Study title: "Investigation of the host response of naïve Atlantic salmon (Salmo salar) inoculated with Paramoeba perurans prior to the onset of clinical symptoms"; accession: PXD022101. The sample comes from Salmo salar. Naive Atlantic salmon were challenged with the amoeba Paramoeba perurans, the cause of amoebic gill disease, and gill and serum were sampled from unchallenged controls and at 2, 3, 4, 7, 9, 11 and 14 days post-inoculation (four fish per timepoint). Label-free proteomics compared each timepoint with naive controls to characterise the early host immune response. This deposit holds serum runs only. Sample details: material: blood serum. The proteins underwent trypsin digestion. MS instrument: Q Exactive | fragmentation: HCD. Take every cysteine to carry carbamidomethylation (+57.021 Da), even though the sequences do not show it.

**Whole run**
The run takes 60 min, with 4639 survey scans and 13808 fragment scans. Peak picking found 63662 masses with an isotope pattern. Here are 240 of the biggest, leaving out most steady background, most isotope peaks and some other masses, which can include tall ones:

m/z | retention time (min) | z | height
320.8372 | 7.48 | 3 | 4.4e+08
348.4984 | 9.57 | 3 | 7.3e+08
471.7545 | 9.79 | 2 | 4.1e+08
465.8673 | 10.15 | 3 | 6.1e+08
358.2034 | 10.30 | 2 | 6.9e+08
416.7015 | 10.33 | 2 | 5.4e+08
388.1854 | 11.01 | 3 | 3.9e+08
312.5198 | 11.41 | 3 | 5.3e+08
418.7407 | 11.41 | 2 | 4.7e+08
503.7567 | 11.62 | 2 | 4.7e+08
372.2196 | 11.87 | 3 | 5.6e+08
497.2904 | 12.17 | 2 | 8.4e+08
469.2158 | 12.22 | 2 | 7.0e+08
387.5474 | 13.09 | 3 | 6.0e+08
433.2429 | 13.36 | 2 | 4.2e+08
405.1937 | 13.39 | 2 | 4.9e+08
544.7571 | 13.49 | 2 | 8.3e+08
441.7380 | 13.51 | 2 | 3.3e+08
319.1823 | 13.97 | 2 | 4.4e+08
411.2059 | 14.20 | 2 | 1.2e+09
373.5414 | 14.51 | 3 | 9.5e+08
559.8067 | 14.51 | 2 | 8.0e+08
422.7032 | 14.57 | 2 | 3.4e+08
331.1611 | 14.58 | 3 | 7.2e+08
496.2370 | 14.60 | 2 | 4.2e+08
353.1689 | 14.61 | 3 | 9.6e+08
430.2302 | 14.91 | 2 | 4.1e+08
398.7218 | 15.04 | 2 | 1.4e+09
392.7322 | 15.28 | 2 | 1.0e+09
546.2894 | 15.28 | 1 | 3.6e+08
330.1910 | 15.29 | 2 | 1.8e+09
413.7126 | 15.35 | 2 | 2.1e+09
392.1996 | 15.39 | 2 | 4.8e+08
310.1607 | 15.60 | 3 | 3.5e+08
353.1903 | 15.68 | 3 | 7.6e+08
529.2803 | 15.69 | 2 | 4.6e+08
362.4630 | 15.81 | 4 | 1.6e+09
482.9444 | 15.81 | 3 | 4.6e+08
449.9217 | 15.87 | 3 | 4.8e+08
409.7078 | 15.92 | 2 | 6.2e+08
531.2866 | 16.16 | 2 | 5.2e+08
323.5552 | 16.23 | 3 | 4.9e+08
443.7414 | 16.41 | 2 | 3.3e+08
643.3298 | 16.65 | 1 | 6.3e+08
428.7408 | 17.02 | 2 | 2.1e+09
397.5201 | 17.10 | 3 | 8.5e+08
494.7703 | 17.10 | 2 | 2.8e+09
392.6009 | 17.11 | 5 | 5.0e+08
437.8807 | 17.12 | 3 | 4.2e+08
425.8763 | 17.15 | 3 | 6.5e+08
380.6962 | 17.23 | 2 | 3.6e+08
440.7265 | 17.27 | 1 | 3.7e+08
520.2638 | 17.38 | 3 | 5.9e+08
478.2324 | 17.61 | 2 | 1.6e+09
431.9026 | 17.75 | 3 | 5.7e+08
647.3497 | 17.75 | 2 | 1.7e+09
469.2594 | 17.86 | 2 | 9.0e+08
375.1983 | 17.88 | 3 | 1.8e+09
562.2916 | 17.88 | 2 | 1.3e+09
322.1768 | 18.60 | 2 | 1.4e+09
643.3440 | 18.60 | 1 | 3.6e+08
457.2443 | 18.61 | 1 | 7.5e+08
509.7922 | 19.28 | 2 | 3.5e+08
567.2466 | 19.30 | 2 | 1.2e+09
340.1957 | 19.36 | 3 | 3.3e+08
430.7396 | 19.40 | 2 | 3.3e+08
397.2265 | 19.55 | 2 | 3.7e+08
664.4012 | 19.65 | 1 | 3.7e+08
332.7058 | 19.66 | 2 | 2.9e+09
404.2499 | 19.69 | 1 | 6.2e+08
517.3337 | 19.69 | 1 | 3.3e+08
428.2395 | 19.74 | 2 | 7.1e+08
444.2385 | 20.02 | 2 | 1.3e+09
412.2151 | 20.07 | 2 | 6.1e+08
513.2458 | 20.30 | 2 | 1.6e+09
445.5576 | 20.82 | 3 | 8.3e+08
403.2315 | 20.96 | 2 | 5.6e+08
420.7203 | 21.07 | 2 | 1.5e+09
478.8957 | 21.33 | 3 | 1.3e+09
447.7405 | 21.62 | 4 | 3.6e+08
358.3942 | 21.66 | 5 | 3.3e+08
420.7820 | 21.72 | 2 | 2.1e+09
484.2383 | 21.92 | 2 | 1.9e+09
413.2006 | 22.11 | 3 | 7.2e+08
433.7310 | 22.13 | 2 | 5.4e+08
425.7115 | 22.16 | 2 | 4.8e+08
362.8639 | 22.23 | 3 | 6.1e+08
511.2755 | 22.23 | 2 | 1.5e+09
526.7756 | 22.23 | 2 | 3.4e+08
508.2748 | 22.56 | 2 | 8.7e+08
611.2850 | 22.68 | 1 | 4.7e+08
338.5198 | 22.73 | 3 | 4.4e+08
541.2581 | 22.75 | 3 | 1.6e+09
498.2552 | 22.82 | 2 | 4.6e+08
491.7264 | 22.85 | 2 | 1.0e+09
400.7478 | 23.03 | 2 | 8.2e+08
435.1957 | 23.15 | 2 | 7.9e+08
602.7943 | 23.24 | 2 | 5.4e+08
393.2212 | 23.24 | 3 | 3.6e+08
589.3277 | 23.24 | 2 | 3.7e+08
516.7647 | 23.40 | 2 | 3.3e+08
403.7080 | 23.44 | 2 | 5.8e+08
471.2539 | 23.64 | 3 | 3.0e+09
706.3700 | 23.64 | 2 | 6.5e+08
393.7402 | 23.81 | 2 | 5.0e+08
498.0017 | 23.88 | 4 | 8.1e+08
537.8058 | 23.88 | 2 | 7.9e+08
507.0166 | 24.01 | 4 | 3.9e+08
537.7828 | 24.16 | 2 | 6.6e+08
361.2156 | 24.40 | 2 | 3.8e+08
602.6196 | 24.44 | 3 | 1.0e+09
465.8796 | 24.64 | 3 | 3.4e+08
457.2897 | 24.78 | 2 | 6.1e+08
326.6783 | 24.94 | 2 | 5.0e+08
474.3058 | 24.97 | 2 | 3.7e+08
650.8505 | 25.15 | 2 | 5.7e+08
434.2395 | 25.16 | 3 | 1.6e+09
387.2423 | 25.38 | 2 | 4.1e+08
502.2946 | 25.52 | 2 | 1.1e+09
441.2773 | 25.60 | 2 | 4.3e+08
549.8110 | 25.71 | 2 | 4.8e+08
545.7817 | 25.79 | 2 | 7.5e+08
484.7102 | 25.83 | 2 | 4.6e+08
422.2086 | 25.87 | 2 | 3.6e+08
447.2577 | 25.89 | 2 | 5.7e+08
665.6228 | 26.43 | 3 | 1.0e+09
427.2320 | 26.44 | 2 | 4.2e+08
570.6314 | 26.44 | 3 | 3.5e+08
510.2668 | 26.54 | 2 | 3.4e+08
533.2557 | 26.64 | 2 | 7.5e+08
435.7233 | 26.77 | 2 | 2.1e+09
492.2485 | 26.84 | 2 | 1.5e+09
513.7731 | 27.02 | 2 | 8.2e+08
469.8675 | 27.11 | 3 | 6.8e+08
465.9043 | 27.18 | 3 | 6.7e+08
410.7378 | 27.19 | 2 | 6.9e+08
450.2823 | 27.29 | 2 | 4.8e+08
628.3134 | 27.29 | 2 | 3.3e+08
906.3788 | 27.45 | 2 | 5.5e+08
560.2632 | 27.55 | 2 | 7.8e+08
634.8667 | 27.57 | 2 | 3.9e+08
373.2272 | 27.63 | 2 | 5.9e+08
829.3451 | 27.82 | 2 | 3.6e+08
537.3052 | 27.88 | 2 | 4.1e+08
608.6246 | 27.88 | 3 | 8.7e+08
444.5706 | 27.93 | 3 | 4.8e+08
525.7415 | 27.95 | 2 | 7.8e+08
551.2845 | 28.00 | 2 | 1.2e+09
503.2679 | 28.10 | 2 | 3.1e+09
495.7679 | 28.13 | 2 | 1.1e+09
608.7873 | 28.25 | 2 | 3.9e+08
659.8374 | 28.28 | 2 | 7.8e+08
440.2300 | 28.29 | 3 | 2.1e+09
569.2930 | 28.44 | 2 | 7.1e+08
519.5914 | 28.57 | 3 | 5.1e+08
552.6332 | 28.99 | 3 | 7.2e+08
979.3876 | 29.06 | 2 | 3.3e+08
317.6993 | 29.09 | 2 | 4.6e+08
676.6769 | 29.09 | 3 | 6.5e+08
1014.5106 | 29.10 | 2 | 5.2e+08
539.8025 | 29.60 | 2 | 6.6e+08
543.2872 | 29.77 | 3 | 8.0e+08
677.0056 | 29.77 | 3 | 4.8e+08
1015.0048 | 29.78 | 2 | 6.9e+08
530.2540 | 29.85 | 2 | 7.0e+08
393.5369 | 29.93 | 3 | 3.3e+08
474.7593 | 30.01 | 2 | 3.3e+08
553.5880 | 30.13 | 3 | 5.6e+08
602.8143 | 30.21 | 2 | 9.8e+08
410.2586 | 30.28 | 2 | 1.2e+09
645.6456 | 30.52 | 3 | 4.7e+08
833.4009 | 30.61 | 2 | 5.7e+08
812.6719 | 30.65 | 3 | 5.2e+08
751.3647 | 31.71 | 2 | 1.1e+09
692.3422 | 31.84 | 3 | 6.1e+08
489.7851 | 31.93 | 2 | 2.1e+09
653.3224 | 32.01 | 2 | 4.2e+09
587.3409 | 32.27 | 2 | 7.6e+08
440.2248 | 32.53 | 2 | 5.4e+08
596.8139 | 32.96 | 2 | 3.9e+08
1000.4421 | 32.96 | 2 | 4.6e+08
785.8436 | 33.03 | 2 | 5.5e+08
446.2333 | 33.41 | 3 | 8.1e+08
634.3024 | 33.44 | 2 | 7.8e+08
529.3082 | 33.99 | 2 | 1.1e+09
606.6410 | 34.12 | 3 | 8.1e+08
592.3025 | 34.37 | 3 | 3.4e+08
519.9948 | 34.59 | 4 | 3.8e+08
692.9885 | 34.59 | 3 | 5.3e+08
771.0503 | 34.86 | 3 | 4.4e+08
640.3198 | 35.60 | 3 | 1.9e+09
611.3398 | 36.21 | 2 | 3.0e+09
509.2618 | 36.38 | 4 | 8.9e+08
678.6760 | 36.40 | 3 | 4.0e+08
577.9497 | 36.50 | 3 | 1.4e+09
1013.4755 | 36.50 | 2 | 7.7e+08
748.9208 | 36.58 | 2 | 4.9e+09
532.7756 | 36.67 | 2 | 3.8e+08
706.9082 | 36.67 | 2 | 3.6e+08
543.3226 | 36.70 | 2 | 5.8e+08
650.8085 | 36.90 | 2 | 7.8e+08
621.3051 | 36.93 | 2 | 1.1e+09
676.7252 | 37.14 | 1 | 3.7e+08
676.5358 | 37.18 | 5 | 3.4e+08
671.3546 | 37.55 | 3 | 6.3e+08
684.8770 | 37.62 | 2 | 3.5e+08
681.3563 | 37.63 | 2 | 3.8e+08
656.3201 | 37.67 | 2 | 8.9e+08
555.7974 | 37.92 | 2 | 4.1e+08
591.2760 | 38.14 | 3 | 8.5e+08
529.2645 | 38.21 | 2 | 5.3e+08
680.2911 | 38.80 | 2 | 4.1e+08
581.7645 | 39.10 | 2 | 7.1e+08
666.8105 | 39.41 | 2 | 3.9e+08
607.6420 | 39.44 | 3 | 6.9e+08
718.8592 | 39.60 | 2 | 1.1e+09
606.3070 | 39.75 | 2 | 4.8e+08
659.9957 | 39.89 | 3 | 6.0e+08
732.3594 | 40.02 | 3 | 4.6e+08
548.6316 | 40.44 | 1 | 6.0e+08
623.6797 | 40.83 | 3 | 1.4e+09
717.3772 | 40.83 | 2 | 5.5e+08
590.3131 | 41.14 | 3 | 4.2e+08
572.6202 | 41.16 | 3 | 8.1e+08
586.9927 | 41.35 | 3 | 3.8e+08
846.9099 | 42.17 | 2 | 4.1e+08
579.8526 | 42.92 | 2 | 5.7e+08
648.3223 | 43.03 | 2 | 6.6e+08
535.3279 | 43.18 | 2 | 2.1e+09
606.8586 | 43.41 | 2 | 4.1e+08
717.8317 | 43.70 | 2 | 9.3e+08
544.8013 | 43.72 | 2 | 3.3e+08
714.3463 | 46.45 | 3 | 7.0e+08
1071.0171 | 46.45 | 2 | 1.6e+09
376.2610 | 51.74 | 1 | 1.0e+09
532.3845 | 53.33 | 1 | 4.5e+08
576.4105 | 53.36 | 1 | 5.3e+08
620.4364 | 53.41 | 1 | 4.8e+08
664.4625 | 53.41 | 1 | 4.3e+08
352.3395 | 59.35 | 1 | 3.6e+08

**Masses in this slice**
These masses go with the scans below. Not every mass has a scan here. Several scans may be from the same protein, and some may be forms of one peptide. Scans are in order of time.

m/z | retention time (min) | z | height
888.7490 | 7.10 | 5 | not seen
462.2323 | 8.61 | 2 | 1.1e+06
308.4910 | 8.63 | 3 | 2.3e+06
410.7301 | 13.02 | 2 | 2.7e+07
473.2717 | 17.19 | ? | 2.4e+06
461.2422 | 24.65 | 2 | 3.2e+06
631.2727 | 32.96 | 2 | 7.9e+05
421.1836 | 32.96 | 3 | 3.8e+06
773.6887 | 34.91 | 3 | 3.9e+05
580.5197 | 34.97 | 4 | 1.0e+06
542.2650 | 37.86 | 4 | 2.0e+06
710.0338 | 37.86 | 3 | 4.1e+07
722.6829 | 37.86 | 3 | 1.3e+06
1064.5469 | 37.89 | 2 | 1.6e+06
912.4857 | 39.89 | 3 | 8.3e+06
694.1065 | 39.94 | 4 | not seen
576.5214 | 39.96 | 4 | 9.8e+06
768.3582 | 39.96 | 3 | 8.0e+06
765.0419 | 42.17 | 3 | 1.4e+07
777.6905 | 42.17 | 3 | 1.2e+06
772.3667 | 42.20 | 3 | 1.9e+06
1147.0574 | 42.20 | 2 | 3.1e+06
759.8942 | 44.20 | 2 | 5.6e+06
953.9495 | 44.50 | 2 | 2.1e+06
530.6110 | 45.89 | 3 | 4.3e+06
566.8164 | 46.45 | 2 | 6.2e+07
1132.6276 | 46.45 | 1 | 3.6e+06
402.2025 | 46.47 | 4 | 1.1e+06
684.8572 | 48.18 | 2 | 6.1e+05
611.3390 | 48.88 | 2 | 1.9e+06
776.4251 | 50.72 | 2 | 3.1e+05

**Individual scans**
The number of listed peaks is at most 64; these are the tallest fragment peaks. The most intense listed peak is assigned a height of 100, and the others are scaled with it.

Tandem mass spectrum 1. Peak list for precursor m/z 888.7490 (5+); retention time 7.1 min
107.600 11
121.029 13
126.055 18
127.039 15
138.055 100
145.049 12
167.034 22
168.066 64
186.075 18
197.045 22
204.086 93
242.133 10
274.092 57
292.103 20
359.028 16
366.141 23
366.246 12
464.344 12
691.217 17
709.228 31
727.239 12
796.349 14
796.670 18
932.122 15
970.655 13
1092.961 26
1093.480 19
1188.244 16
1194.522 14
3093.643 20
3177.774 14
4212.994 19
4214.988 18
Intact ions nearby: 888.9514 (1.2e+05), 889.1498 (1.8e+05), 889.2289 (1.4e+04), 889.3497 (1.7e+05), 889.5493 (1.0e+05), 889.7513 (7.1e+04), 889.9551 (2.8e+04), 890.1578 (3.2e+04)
Assignment: no reliable match

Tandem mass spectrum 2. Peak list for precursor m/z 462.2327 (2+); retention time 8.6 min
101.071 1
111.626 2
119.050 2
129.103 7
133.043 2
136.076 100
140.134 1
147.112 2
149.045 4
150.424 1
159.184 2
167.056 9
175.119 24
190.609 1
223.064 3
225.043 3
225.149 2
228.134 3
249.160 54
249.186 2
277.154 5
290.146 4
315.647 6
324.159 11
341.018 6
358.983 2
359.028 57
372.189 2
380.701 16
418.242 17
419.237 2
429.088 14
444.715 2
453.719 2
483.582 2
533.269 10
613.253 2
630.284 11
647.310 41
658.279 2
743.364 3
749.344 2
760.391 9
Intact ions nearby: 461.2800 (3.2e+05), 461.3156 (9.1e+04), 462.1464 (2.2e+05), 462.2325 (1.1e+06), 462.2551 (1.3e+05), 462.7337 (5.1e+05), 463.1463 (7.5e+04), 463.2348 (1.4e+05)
Assignment: YLNDKDR (high, 99%)
From: Angiotensinogen (ANGT, B5X4A7)
Labelled peaks:
- 175.119: y_1
- 290.146: y_2
- 418.242: y_3
- 533.269: y_4
- 647.310: y_5
- 324.159: y_5^2
- 760.391: y_6
- 380.701: y_6^2
- 277.154: b_2
- 749.344: b_6
- 630.284: y_5-17
- 315.647: y_5-17^2
- 743.364: y_6-17
- 372.189: y_6-17^2
- 249.160: a_2
- 453.719: precursor-17^2
- 228.134: int(LN)
- 136.076: imm Y

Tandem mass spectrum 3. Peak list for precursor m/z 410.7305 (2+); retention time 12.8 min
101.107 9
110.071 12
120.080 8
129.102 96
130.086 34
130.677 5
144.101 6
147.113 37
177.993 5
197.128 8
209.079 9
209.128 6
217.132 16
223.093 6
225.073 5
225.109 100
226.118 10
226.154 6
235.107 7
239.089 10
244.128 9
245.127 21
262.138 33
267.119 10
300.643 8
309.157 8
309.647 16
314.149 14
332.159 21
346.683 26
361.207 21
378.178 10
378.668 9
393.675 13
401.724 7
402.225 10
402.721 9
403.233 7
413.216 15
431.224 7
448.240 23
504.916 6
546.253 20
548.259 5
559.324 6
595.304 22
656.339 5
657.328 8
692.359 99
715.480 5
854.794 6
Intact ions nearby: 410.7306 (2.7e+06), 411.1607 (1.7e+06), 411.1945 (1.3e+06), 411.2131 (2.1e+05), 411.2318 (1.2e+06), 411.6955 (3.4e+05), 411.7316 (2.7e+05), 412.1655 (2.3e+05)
Assignment: KPFSVDK (high, 99%)
From: Angiotensinogen (ANGT, B5X4A7)
Labelled peaks:
- 147.113: y_1
- 262.138: y_2
- 361.207: y_3
- 448.240: y_4
- 595.304: y_5
- 692.359: y_6
- 346.683: y_6^2
- 226.154: b_2
- 559.324: b_5
- 129.102: y_1-18
- 130.086: y_1-17
- 244.128: y_2-18
- 209.128: b_2-17
- 656.339: b_6-18
- 657.328: b_6-17
- 101.107: a_1
- 401.724: precursor-18^2
- 402.225: precursor-17^2
- 217.132: int(PF-28)
- 235.107: int(FS)
- 245.127: int(PF)
- 314.149: int(PFS-18)
- 332.159: int(PFS)
- 431.224: int(PFSV)
- 546.253: int(PFSVD)
- 120.080: imm F

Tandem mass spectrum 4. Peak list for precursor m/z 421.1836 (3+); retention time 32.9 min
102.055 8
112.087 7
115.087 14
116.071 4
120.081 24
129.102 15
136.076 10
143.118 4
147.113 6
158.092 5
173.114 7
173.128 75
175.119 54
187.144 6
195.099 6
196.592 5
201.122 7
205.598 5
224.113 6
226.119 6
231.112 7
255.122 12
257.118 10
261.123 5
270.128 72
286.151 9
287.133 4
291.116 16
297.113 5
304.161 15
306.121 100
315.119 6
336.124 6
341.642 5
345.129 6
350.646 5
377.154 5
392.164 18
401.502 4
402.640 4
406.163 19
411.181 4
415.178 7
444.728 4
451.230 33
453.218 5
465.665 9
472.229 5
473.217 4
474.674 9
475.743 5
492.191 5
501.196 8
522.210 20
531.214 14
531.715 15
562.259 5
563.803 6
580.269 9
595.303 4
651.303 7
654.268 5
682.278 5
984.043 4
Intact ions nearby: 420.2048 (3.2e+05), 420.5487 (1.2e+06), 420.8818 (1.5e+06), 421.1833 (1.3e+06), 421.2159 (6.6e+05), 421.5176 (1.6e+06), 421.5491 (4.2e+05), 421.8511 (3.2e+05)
Assignment: SLLGSDAEFER + a calcium ion in place of two protons (+37.947 Da) (site open) (fairly high, 90%)
From: Angiotensinogen (ANGT, B5X4A7)
Labelled peaks:
- 175.119: y_1
- 304.161: y_2
- 451.230: y_3
- 226.119: y_3^2
- 580.269: y_4
- 651.303: y_5
- 402.640: y_6^2
- 474.674: y_8^2
- 531.214: y_9^2
- 201.122: b_2
- 682.278: b_7
- 158.092: y_1-17
- 286.151: y_2-18
- 287.133: y_2-17
- 562.259: y_4-18
- 465.665: y_8-18^2
- 522.210: y_9-18^2
- 173.128: a_2
- 415.178: precursor-18^3
- 406.163: int(EFE)
- 102.055: imm E
- 112.087: imm R-17
- 120.081: imm F
- 531.715: y_9^2 iso1

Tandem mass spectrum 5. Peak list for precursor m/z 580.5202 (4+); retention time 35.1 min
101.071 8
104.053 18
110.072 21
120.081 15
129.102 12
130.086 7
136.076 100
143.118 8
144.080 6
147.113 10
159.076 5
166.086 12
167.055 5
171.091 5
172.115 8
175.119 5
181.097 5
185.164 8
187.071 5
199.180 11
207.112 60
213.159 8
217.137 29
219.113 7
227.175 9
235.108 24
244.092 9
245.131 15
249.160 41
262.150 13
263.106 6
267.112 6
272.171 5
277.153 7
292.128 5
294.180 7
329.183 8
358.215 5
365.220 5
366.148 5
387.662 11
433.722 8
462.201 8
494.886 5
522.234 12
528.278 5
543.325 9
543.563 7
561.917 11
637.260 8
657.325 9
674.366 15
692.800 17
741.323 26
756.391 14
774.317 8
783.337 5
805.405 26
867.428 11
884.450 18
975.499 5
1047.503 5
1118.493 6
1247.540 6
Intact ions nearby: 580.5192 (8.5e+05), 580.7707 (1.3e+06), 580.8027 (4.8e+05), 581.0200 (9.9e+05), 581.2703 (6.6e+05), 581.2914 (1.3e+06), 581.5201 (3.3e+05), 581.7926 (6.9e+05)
Assignment: AYMLLVM[Oxidation]PHEGSSLHDMESR (fairly high, 95%)
From: Angiotensinogen (ANGT, B5X4A7)
Labelled peaks:
- 175.119: y_1
- 262.150: y_2
- 522.234: y_4
- 637.260: y_5
- 774.317: y_6
- 387.662: y_6^2
- 1118.493: y_10
- 1247.540: y_11
- 692.800: y_12^2
- 462.201: y_12^3
- 741.323: y_13^2
- 543.563: y_14^3
- 235.108: b_2
- 366.148: b_3
- 207.112: a_2
- 159.076: int(EG-28)
- 185.164: int(LV-28)
- 187.071: int(EG)
- 199.180: int(LL-28)
- 213.159: int(LV)
- 217.137: int(ML-28)
- 227.175: int(LL)
- 245.131: int(ML)
- 358.215: int(MLL)
- 104.053: imm M
- 110.072: imm H
- 136.076: imm Y

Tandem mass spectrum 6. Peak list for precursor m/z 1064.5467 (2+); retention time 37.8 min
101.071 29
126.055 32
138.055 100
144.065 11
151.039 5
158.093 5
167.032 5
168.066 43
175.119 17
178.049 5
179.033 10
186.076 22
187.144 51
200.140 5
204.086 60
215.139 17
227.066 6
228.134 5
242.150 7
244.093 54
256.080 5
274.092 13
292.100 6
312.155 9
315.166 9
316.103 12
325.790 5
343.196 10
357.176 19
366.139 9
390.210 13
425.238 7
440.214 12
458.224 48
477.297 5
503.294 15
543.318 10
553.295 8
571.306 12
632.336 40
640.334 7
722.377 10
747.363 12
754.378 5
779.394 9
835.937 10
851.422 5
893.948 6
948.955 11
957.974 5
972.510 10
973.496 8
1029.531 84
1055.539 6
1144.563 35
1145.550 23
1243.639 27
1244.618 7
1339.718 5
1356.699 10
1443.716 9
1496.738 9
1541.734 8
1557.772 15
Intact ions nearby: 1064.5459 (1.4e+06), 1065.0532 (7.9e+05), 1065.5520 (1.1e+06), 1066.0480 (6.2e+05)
Assignment: TLQDINSLVDGPKDEINTR (high, 99%)
From: Angiotensinogen (ANGT, B5X4A7)
Labelled peaks:
- 175.119: y_1
- 390.210: y_3
- 503.294: y_4
- 632.336: y_5
- 747.363: y_6
- 972.510: y_8
- 1029.531: y_9
- 1144.563: y_10
- 1243.639: y_11
- 1356.699: y_12
- 722.377: y_13^2
- 1557.772: y_14
- 779.394: y_14^2
- 835.937: y_15^2
- 215.139: b_2
- 343.196: b_3
- 458.224: b_4
- 571.306: b_5
- 1496.738: b_14
- 158.093: y_1-17
- 948.955: y_17-17^2
- 440.214: b_4-18
- 553.295: b_5-18
- 754.378: b_7-18
- 187.144: a_2
- 1055.539: precursor-18^2
- 200.140: int(IN-28)
- 228.134: int(IN)
- 242.150: int(LQ)
- 244.093: int(QD)
- 315.166: int(INS)
- 357.176: int(LQD)
- 101.071: imm Q

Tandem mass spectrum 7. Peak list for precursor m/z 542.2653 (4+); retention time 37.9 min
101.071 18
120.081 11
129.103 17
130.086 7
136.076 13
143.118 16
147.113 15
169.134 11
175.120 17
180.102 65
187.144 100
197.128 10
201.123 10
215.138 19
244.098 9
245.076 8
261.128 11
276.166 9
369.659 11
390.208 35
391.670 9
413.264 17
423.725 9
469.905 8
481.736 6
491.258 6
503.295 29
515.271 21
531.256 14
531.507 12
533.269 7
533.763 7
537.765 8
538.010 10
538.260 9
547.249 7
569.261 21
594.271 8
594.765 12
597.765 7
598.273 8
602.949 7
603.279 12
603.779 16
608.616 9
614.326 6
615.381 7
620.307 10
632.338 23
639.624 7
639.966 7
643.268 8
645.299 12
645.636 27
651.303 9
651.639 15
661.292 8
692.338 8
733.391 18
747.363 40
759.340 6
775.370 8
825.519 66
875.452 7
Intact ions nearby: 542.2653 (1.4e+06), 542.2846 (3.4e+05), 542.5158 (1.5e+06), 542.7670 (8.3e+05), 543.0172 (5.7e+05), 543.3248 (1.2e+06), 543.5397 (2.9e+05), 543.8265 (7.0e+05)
Relative to scan 6, the neutral mass is about 37.95 Da heavier. Shared peaks include that scan's b_2, y_1, y_3, y_4, y_5 and y_6.
Assignment: TLQDINSLVDGPKDEINTR and a potassium ion in place of a proton (+37.956 Da), position not fixed by the fragments (fairly high, 90%)
From: Angiotensinogen (ANGT, B5X4A7)
Labelled peaks:
- 175.120: y_1
- 276.166: y_2
- 390.208: y_3
- 503.295: y_4
- 632.338: y_5
- 747.363: y_6
- 875.452: y_7
- 515.271: y_9^2
- 608.616: y_16^3
- 651.303: y_17^3
- 215.138: b_2
- 614.326: y_5-18
- 197.128: b_2-18
- 759.340: b_14-17^2
- 187.144: a_2
- 537.765: precursor-18^4
- 538.010: precursor-17^4
- 101.071: imm Q
- 538.260: precursor-17^4 iso1
- 651.639: y_17^3 iso1

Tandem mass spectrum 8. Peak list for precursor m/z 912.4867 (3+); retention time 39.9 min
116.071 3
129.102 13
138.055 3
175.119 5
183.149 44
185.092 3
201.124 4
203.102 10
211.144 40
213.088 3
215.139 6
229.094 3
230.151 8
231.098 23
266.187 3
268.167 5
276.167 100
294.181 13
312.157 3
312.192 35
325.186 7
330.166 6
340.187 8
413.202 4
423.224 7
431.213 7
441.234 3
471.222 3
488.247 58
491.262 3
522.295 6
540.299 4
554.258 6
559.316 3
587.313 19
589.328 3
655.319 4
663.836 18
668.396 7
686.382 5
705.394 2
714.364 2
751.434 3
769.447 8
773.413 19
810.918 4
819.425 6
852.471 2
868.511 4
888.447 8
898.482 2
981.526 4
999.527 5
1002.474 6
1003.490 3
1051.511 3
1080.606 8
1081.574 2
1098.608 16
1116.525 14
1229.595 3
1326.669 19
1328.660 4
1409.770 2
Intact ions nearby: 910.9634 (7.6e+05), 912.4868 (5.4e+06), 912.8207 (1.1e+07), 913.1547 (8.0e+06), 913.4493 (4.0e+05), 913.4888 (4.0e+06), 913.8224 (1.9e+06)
Assignment: TEVTKPLETVPLTPINNDSVVPDTR (high, 99%)
From: Angiotensinogen (ANGT, B5X4A7)
Labelled peaks:
- 175.119: y_1
- 276.167: y_2
- 488.247: y_4
- 587.313: y_5
- 686.382: y_6
- 773.413: y_7
- 888.447: y_8
- 1002.474: y_9
- 1116.525: y_10
- 1229.595: y_11
- 1326.669: y_12
- 663.836: y_12^2
- 714.364: y_13^2
- 819.425: y_15^2
- 231.098: b_2
- 330.166: b_3
- 431.213: b_4
- 559.316: b_5
- 769.447: b_7
- 898.482: b_8
- 999.527: b_9
- 1098.608: b_10
- 1409.770: b_13
- 705.394: b_13^2
- 471.222: y_4-17
- 655.319: y_12-17^2
- 810.918: y_15-17^2
- 213.088: b_2-18
- 312.157: b_3-18
- 413.202: b_4-18
- 751.434: b_7-18
- 441.234: b_8-17^2
- 981.526: b_9-18
- 491.262: b_9-18^2
- 1080.606: b_10-18
- 1081.574: b_10-17
- 589.328: b_11-18^2
- 203.102: a_2
- 183.149: int(PL-28)
- 201.124: int(VT)
- 211.144: int(PL)
- 215.139: int(LT)
- 229.094: int(NN)
- 230.151: int(TK)
- 294.181: int(PLT-18)
- 312.192: int(PLT)
- 325.186: int(PIN)
- 340.187: int(PLE)
- 540.299: int(PLETV)
- 554.258: int(PINND)

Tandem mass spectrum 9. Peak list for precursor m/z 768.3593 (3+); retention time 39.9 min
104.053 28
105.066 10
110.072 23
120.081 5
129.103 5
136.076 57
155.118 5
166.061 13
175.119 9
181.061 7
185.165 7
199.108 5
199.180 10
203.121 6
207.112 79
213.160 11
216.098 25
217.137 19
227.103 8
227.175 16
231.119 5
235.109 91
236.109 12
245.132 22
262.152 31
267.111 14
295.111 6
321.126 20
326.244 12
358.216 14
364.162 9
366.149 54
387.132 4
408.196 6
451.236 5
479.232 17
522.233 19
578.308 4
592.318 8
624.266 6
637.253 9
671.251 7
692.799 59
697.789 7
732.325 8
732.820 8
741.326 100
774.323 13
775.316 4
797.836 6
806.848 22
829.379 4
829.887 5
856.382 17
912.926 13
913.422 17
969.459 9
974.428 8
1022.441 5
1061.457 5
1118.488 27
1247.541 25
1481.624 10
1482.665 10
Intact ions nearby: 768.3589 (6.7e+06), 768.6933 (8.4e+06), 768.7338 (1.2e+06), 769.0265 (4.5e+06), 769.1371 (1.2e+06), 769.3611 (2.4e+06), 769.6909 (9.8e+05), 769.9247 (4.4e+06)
Against scan 5, the neutral mass is about 16.00 Da lighter. Shared peaks include that scan's y_2, y_4, y_5, y_6, y_10, y_11, y_12^2 and y_13^2.
Assignment: AYMLLVMPHEGSSLHDMESR (high, 99%)
From: Angiotensinogen (ANGT, B5X4A7)
Labelled peaks:
- 175.119: y_1
- 262.152: y_2
- 522.233: y_4
- 637.253: y_5
- 774.323: y_6
- 974.428: y_8
- 1061.457: y_9
- 1118.488: y_10
- 1247.541: y_11
- 624.266: y_11^2
- 692.799: y_12^2
- 1481.624: y_13
- 741.326: y_13^2
- 806.848: y_14^2
- 856.382: y_15^2
- 912.926: y_16^2
- 969.459: y_17^2
- 235.109: b_2
- 366.149: b_3
- 479.232: b_4
- 592.318: b_5
- 732.325: y_13-18^2
- 732.820: y_13-17^2
- 797.836: y_14-18^2
- 207.112: a_2
- 451.236: a_4
- 185.165: int(LV-28)
- 199.180: int(LL-28)
- 203.121: int(VM-28)
- 213.160: int(LV)
- 217.137: int(ML-28)
- 227.175: int(LL)
- 231.119: int(VM)
- 245.132: int(ML)
- 267.111: int(HE)
- 295.111: int(YM)
- 326.244: int(LLV)
- 358.216: int(MLL)
- 364.162: int(PHE)
- 408.196: int(YML)
- 104.053: imm M
- 110.072: imm H
- 136.076: imm Y
- 913.422: y_16^2 iso1

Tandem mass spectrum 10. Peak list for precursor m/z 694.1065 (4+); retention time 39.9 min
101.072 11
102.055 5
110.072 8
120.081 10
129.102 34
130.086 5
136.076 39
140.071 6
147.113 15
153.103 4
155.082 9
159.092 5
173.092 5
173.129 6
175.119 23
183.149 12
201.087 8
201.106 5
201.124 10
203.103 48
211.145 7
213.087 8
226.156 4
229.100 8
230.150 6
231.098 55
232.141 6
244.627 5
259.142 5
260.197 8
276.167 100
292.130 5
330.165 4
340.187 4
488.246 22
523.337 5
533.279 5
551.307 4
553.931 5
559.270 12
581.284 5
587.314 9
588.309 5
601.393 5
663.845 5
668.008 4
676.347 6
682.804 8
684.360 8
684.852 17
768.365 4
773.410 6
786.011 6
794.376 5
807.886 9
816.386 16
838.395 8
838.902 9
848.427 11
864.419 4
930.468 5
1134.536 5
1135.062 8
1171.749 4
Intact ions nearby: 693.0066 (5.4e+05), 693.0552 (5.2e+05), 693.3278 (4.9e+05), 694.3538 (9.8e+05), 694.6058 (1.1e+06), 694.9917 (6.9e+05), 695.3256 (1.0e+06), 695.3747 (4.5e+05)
Assignment: TEVTKPLETVPLTPINNDSVVPDTR with a potassium ion in place of a proton (+37.956 Da); the site is not settled (low, 40%)
From: Angiotensinogen (ANGT, B5X4A7), if the peptide is right
Labelled peaks:
- 175.119: y_1
- 276.167: y_2
- 488.246: y_4
- 244.627: y_4^2
- 587.314: y_5
- 773.410: y_7
- 682.804: y_12^2
- 838.395: y_15^2
- 231.098: b_2
- 330.165: b_3
- 259.142: y_2-17
- 213.087: b_2-18
- 1135.062: b_21-17^2
- 203.103: a_2
- 173.129: int(VT-28)
- 183.149: int(PL-28)
- 201.124: int(VT)
- 211.145: int(PL)
- 226.156: int(KP)
- 230.150: int(TK)
- 340.187: int(PLE)
- 102.055: imm E
- 838.902: y_15^2 iso1

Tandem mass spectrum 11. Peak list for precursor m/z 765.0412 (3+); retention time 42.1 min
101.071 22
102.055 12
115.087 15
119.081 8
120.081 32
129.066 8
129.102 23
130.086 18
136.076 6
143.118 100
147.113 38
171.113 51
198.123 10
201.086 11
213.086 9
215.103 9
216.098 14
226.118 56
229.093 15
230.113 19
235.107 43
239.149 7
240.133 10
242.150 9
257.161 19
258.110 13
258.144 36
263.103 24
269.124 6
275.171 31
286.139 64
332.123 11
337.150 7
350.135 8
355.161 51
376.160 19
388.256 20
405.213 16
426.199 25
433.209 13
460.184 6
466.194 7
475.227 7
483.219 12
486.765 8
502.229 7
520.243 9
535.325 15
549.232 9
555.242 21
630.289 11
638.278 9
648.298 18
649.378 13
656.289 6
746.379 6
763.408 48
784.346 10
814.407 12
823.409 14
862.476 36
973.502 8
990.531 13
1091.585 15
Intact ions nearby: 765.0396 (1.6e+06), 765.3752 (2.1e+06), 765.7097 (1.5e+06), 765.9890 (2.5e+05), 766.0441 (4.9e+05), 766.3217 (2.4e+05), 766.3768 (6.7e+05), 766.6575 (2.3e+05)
Assignment: AVDFSQPQEAETQVNNFIQK (high, 99%)
From: Angiotensinogen (ANGT, B5X4A7)
Labelled peaks:
- 147.113: y_1
- 275.171: y_2
- 388.256: y_3
- 535.325: y_4
- 763.408: y_6
- 862.476: y_7
- 990.531: y_8
- 1091.585: y_9
- 823.409: y_14^2
- 171.113: b_2
- 286.139: b_3
- 433.209: b_4
- 520.243: b_5
- 648.298: b_6
- 129.102: y_1-18
- 130.086: y_1-17
- 257.161: y_2-18
- 746.379: y_6-17
- 973.502: y_8-17
- 814.407: y_14-18^2
- 502.229: b_5-18
- 630.289: b_6-18
- 143.118: a_2
- 258.144: a_3
- 405.213: a_4
- 198.123: int(QP-28)
- 201.086: int(EA)
- 215.103: int(VD)
- 216.098: int(SQ)
- 226.118: int(QP)
- 229.093: int(NN)
- 230.113: int(TQ)
- 235.107: int(FS)
- 242.150: int(IQ)
- 258.110: int(QE)
- 263.103: int(DF)
- 332.123: int(DFS-18)
- 337.150: int(PQE-18)
- 350.135: int(DFS)
- 355.161: int(PQE)
- 376.160: int(NNF)
- 426.199: int(PQEA)
- 475.227: int(VNNF)
- 483.219: int(QPQE)
- 555.242: int(PQEAE)
- 656.289: int(PQEAET)
- 101.071: imm Q
- 102.055: imm E
- 120.081: imm F

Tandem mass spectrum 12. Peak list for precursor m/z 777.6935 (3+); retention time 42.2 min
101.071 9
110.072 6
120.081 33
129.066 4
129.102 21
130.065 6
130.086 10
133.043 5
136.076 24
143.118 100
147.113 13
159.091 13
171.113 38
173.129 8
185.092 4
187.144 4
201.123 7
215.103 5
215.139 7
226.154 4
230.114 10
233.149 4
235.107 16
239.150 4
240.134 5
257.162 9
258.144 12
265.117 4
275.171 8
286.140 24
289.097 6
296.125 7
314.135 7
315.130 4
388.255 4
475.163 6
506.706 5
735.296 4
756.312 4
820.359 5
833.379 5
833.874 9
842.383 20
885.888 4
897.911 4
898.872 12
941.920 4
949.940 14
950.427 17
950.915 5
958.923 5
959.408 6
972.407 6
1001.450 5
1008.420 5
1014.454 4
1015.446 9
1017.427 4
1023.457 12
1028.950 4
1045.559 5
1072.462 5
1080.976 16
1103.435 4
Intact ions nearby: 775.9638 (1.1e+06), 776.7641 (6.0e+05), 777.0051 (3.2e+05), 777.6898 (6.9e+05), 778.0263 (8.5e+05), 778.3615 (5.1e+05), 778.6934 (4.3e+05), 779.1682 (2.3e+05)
Assignment: AVDFSQPQEAETQVNNFIQK with a potassium ion in place of a proton (+37.956 Da) (unlocalised) (low, 40%)
From: Angiotensinogen (ANGT, B5X4A7), if the peptide is right
Labelled peaks:
- 147.113: y_1
- 275.171: y_2
- 388.255: y_3
- 842.383: y_14^2
- 949.940: y_16^2
- 1080.976: y_18^2
- 171.113: b_2
- 286.140: b_3
- 129.102: y_1-18
- 130.086: y_1-17
- 257.162: y_2-18
- 833.379: y_14-18^2
- 833.874: y_14-17^2
- 897.911: y_15-17^2
- 1072.462: y_18-17^2
- 143.118: a_2
- 258.144: a_3
- 215.103: int(VD)
- 230.114: int(TQ)
- 235.107: int(FS)
- 101.071: imm Q
- 120.081: imm F

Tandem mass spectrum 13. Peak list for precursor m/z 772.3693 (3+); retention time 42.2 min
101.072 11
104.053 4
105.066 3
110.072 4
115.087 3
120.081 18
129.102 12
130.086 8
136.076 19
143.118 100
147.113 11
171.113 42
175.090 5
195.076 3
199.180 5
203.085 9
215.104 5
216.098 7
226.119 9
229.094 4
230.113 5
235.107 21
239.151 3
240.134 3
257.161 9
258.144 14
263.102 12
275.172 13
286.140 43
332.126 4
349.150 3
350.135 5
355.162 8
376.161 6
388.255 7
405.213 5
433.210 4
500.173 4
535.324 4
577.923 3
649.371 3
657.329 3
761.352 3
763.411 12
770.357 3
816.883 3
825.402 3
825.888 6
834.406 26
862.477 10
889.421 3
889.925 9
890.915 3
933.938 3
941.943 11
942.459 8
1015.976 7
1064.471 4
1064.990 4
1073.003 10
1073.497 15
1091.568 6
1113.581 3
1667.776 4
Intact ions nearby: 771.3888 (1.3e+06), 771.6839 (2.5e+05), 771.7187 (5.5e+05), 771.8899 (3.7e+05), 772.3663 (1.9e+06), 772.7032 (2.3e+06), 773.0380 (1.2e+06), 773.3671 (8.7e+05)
Relative to scan 11, this peptide measures about 21.98 Da heavier. Recurring here: that scan's b_4, y_1, y_2, y_3, y_4, y_6, y_7 and y_9. Shifted by that mass, divided by the ion's charge: scan 11's y_14^2 to 834.406.
Assignment: AVDFSQPQEAETQVNNFIQK plus a sodium ion in place of a proton (+21.982 Da), site not determined (fairly high, 90%)
From: Angiotensinogen (ANGT, B5X4A7)
Labelled peaks:
- 147.113: y_1
- 275.172: y_2
- 388.255: y_3
- 535.324: y_4
- 649.371: y_5
- 763.411: y_6
- 862.477: y_7
- 1091.568: y_9
- 657.329: y_11^2
- 1667.776: y_14
- 834.406: y_14^2
- 941.943: y_16^2
- 1073.003: y_18^2
- 171.113: b_2
- 286.140: b_3
- 433.210: b_4
- 1073.497: b_10
- 129.102: y_1-18
- 130.086: y_1-17
- 257.161: y_2-18
- 825.402: y_14-18^2
- 825.888: y_14-17^2
- 889.421: y_15-18^2
- 889.925: y_15-17^2
- 1064.471: y_18-17^2
- 143.118: a_2
- 258.144: a_3
- 405.213: a_4
- 215.104: int(VD)
- 216.098: int(SQ)
- 226.119: int(QP)
- 229.094: int(NN)
- 230.113: int(TQ)
- 235.107: int(FS)
- 263.102: int(DF)
- 332.126: int(DFS-18)
- 350.135: int(DFS)
- 355.162: int(PQE)
- 376.161: int(NNF)
- 101.072: imm Q
- 120.081: imm F

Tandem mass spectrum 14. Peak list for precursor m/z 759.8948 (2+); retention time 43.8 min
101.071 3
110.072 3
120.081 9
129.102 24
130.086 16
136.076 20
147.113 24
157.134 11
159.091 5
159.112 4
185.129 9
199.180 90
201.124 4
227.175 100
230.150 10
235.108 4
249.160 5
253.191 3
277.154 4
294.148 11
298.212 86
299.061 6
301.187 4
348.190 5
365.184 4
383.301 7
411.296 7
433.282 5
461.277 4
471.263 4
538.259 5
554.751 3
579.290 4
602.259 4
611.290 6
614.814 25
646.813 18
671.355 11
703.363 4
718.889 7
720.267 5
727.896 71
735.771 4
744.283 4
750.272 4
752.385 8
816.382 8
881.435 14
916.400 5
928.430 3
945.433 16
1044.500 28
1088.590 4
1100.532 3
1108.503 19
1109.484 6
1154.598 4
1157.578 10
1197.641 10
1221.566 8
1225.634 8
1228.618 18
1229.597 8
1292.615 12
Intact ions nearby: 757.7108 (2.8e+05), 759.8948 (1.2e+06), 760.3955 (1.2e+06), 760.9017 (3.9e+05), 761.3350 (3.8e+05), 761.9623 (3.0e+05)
Assignment: unknown

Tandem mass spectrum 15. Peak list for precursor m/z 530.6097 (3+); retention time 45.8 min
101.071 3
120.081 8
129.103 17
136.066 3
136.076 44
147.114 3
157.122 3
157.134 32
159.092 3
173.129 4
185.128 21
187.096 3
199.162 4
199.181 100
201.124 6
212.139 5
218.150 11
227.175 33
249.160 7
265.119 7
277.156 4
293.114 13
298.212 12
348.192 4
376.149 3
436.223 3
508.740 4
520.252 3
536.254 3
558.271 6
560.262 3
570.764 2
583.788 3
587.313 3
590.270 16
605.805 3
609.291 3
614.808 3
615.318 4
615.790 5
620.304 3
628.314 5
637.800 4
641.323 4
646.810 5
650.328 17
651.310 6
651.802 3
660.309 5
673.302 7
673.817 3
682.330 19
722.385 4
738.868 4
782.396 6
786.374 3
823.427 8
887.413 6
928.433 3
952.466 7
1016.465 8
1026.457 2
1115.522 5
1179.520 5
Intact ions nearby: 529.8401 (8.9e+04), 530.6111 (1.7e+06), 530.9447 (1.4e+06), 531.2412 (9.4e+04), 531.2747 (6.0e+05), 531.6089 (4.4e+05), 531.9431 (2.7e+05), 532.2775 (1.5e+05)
Assignment: none found

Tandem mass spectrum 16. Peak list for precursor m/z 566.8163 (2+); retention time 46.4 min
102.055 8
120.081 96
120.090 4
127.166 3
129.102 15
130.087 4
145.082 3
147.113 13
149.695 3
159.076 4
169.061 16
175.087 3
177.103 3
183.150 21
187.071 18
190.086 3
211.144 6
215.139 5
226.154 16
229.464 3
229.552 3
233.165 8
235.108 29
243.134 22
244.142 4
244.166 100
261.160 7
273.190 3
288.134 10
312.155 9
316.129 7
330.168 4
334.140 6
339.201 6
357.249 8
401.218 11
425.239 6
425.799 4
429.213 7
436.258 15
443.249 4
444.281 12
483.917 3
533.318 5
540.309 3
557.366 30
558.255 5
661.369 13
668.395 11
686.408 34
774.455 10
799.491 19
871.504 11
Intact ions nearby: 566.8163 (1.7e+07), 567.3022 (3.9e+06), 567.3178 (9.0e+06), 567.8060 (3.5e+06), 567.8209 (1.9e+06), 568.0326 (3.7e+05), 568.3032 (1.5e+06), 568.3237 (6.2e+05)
Assignment: EGFLELSLPK (high, 99%)
From: Angiotensinogen (ANGT, B5X4A7)
Labelled peaks:
- 147.113: y_1
- 244.166: y_2
- 357.249: y_3
- 444.281: y_4
- 557.366: y_5
- 686.408: y_6
- 799.491: y_7
- 187.071: b_2
- 334.140: b_3
- 129.102: y_1-18
- 130.087: y_1-17
- 226.154: y_2-18
- 668.395: y_6-18
- 169.061: b_2-18
- 316.129: b_3-18
- 429.213: b_4-18
- 558.255: b_5-18
- 102.055: a_1
- 159.076: a_2
- 183.150: int(LP-28)
- 211.144: int(LP)
- 215.139: int(LE-28)
- 233.165: int(FL-28)
- 243.134: int(LE)
- 261.160: int(FL)
- 312.155: int(ELS-18)
- 330.168: int(ELS)
- 443.249: int(LELS)
- 120.081: imm F

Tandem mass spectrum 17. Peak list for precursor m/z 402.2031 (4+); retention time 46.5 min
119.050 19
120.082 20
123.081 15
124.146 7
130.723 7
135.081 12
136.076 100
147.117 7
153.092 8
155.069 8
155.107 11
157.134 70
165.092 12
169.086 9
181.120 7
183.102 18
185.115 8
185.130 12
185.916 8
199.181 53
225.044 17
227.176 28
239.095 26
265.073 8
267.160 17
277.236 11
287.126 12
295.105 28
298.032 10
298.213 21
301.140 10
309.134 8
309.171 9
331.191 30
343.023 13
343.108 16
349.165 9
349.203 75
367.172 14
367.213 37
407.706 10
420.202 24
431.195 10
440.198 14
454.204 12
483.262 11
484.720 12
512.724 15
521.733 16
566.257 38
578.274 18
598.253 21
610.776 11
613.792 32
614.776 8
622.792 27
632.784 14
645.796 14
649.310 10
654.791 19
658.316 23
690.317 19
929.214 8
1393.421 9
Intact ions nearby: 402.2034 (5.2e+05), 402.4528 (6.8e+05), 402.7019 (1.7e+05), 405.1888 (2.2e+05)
Assignment: no confident match

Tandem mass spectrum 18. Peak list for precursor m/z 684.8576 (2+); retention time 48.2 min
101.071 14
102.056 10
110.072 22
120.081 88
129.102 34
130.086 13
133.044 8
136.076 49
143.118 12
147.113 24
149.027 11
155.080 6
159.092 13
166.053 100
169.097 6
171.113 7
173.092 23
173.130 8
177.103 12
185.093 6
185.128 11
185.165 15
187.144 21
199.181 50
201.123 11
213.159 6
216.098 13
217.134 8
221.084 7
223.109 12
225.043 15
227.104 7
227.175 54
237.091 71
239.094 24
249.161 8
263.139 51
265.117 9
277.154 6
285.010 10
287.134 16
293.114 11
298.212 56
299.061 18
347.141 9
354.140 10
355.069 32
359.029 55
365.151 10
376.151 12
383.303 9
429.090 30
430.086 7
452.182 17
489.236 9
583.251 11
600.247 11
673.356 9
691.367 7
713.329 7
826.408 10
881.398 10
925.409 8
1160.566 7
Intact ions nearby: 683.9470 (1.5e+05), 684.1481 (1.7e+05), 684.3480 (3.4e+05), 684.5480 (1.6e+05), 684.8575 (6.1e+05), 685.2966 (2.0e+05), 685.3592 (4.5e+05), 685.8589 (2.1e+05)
Assignment: LLALYETISQAM[Oxidation] (high, 99%)
From: Apolipoprotein A-I isoform X1 (LOC100136573, A0A1S3NQ06)
Labelled peaks:
- 166.053: y_1
- 237.091: y_2
- 365.151: y_3
- 452.182: y_4
- 227.175: b_2
- 298.212: b_3
- 173.092: y_2-64
- 347.141: y_3-18
- 199.181: a_2
- 287.134: int(SQA)
- 101.071: imm Q
- 102.056: imm E
- 136.076: imm Y

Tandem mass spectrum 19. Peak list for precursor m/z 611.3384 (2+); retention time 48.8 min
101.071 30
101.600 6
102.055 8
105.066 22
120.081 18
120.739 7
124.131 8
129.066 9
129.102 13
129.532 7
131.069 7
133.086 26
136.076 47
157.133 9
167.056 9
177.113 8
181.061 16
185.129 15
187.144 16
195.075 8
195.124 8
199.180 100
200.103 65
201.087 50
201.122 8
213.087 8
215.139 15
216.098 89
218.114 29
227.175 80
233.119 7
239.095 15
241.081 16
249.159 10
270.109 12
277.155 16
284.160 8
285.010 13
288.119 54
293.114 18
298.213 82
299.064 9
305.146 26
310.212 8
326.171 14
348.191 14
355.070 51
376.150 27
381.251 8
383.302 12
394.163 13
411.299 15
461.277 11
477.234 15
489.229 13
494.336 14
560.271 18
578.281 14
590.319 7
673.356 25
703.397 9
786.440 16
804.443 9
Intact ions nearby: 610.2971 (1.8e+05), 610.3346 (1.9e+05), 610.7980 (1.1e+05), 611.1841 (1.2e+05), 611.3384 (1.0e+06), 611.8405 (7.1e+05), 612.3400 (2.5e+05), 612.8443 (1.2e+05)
Against scan 18, this peptide measures about 147.04 Da lighter. The peaks in common include that scan's b_2 and b_3. Shifted by that mass: that scan's y_3 to 218.114 (y_2 here), y_4 to 305.146 (y_3 here).
Assignment: LLALYETISQA (high, 99%)
From: Apolipoprotein A-I isoform X1 (LOC100136573, A0A1S3NQ06)
Labelled peaks:
- 218.114: y_2
- 305.146: y_3
- 227.175: b_2
- 298.213: b_3
- 411.299: b_4
- 703.397: b_6
- 804.443: b_7
- 200.103: y_2-18
- 201.087: y_2-17
- 288.119: y_3-17
- 786.440: b_7-18
- 199.180: a_2
- 383.302: a_4
- 348.191: int(ALY)
- 376.150: int(YET-18)
- 394.163: int(YET)
- 461.277: int(LALY)
- 477.234: int(ALYE)
- 101.071: imm Q
- 102.055: imm E
- 136.076: imm Y

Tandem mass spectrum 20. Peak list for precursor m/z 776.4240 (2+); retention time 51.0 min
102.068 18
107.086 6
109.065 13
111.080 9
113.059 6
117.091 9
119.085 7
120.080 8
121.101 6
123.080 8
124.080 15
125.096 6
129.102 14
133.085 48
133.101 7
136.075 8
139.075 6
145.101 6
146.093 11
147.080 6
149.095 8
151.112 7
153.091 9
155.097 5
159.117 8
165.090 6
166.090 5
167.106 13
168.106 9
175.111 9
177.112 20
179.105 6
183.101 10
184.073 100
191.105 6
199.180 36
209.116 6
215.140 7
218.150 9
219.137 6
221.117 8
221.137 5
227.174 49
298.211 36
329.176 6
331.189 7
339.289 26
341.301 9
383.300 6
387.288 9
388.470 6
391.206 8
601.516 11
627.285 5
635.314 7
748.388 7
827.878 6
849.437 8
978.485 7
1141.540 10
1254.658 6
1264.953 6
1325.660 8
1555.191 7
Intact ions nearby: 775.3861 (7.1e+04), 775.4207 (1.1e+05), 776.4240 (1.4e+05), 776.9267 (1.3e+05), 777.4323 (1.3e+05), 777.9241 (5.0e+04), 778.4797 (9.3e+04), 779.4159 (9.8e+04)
Against scan 19, this peptide measures about 330.17 Da heavier. Recurring here: that scan's b_2 and b_3. Shifted by that mass: that scan's y_3 to 635.314 (y_6 here).
Assignment: LLALYETISQAMKA (high, 99%)
From: Apolipoprotein A-I isoform X1 (LOC100136573, A0A1S3NQ06)
Labelled peaks:
- 218.150: y_2
- 635.314: y_6
- 748.388: y_7
- 849.437: y_8
- 978.485: y_9
- 1141.540: y_10
- 1254.658: y_11
- 1325.660: y_12
- 227.174: b_2
- 298.211: b_3
- 199.180: a_2
- 136.075: imm Y

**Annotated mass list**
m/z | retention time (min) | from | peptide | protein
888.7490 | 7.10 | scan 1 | unassigned | -
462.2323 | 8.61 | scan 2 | YLNDKDR | ANGT
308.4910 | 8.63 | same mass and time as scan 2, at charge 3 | YLNDKDR | ANGT
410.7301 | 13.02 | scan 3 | KPFSVDK | ANGT
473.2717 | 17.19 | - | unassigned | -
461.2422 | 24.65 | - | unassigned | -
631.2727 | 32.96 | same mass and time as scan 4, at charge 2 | SLLGSDAEFER, carrying a calcium ion in place of two protons (+37.947 Da) at an undetermined site | ANGT
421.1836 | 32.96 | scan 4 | SLLGSDAEFER and a calcium ion in place of two protons (+37.947 Da), position not fixed by the fragments | ANGT
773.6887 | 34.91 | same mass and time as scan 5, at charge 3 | AYMLLVM[Oxidation]PHEGSSLHDMESR | ANGT
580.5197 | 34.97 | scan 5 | AYMLLVM[Oxidation]PHEGSSLHDMESR | ANGT
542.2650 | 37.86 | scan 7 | TLQDINSLVDGPKDEINTR and a potassium ion in place of a proton (+37.956 Da), position not fixed by the fragments | ANGT
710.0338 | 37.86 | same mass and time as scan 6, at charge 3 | TLQDINSLVDGPKDEINTR | ANGT
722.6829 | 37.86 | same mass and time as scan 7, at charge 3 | TLQDINSLVDGPKDEINTR plus a potassium ion in place of a proton (+37.956 Da), site not determined | ANGT
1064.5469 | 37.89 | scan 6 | TLQDINSLVDGPKDEINTR | ANGT
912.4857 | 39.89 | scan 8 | TEVTKPLETVPLTPINNDSVVPDTR | ANGT
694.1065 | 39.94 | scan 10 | TEVTKPLETVPLTPINNDSVVPDTR with a potassium ion in place of a proton (+37.956 Da); the site is not settled (only a guess) | ANGT, if the peptide is right
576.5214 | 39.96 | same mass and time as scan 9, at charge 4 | AYMLLVMPHEGSSLHDMESR | ANGT
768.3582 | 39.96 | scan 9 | AYMLLVMPHEGSSLHDMESR | ANGT
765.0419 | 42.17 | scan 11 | AVDFSQPQEAETQVNNFIQK | ANGT
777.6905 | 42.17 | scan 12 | AVDFSQPQEAETQVNNFIQK + a potassium ion in place of a proton (+37.956 Da) (site open) (only a guess) | ANGT, if the peptide is right
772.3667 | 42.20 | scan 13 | AVDFSQPQEAETQVNNFIQK and a sodium ion in place of a proton (+21.982 Da), position not fixed by the fragments | ANGT
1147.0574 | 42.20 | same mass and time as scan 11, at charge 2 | AVDFSQPQEAETQVNNFIQK | ANGT
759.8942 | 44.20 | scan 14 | unassigned | -
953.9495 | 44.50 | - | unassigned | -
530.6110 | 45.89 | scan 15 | unassigned | -
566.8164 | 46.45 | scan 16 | EGFLELSLPK | ANGT
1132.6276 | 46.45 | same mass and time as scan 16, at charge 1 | EGFLELSLPK | ANGT
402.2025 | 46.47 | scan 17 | unassigned | -
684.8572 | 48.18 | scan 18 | LLALYETISQAM[Oxidation] | Apolipoprotein A-I isoform X1 (A0A1S3NQ06)
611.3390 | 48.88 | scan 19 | LLALYETISQA | Apolipoprotein A-I isoform X1 (A0A1S3NQ06)
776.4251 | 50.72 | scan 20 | LLALYETISQAMKA | Apolipoprotein A-I isoform X1 (A0A1S3NQ06)

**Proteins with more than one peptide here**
- Scans 2, 3, 4, 5, 6, 7, 8, 9, 11, 13 and 16: 8 peptides of Angiotensinogen (ANGT, B5X4A7). These scans cover residues 42-66, 162-180, 210-229, 295-301, 314-333, 348-357, 380-390 and 395-401 of its 459 residues. Scans 10 and 12 may belong here too.
- Scans 18, 19 and 20: 3 peptides of Apolipoprotein A-I isoform X1 (LOC100136573, A0A1S3NQ06). These scans cover residues 249-262 of its 262 residues.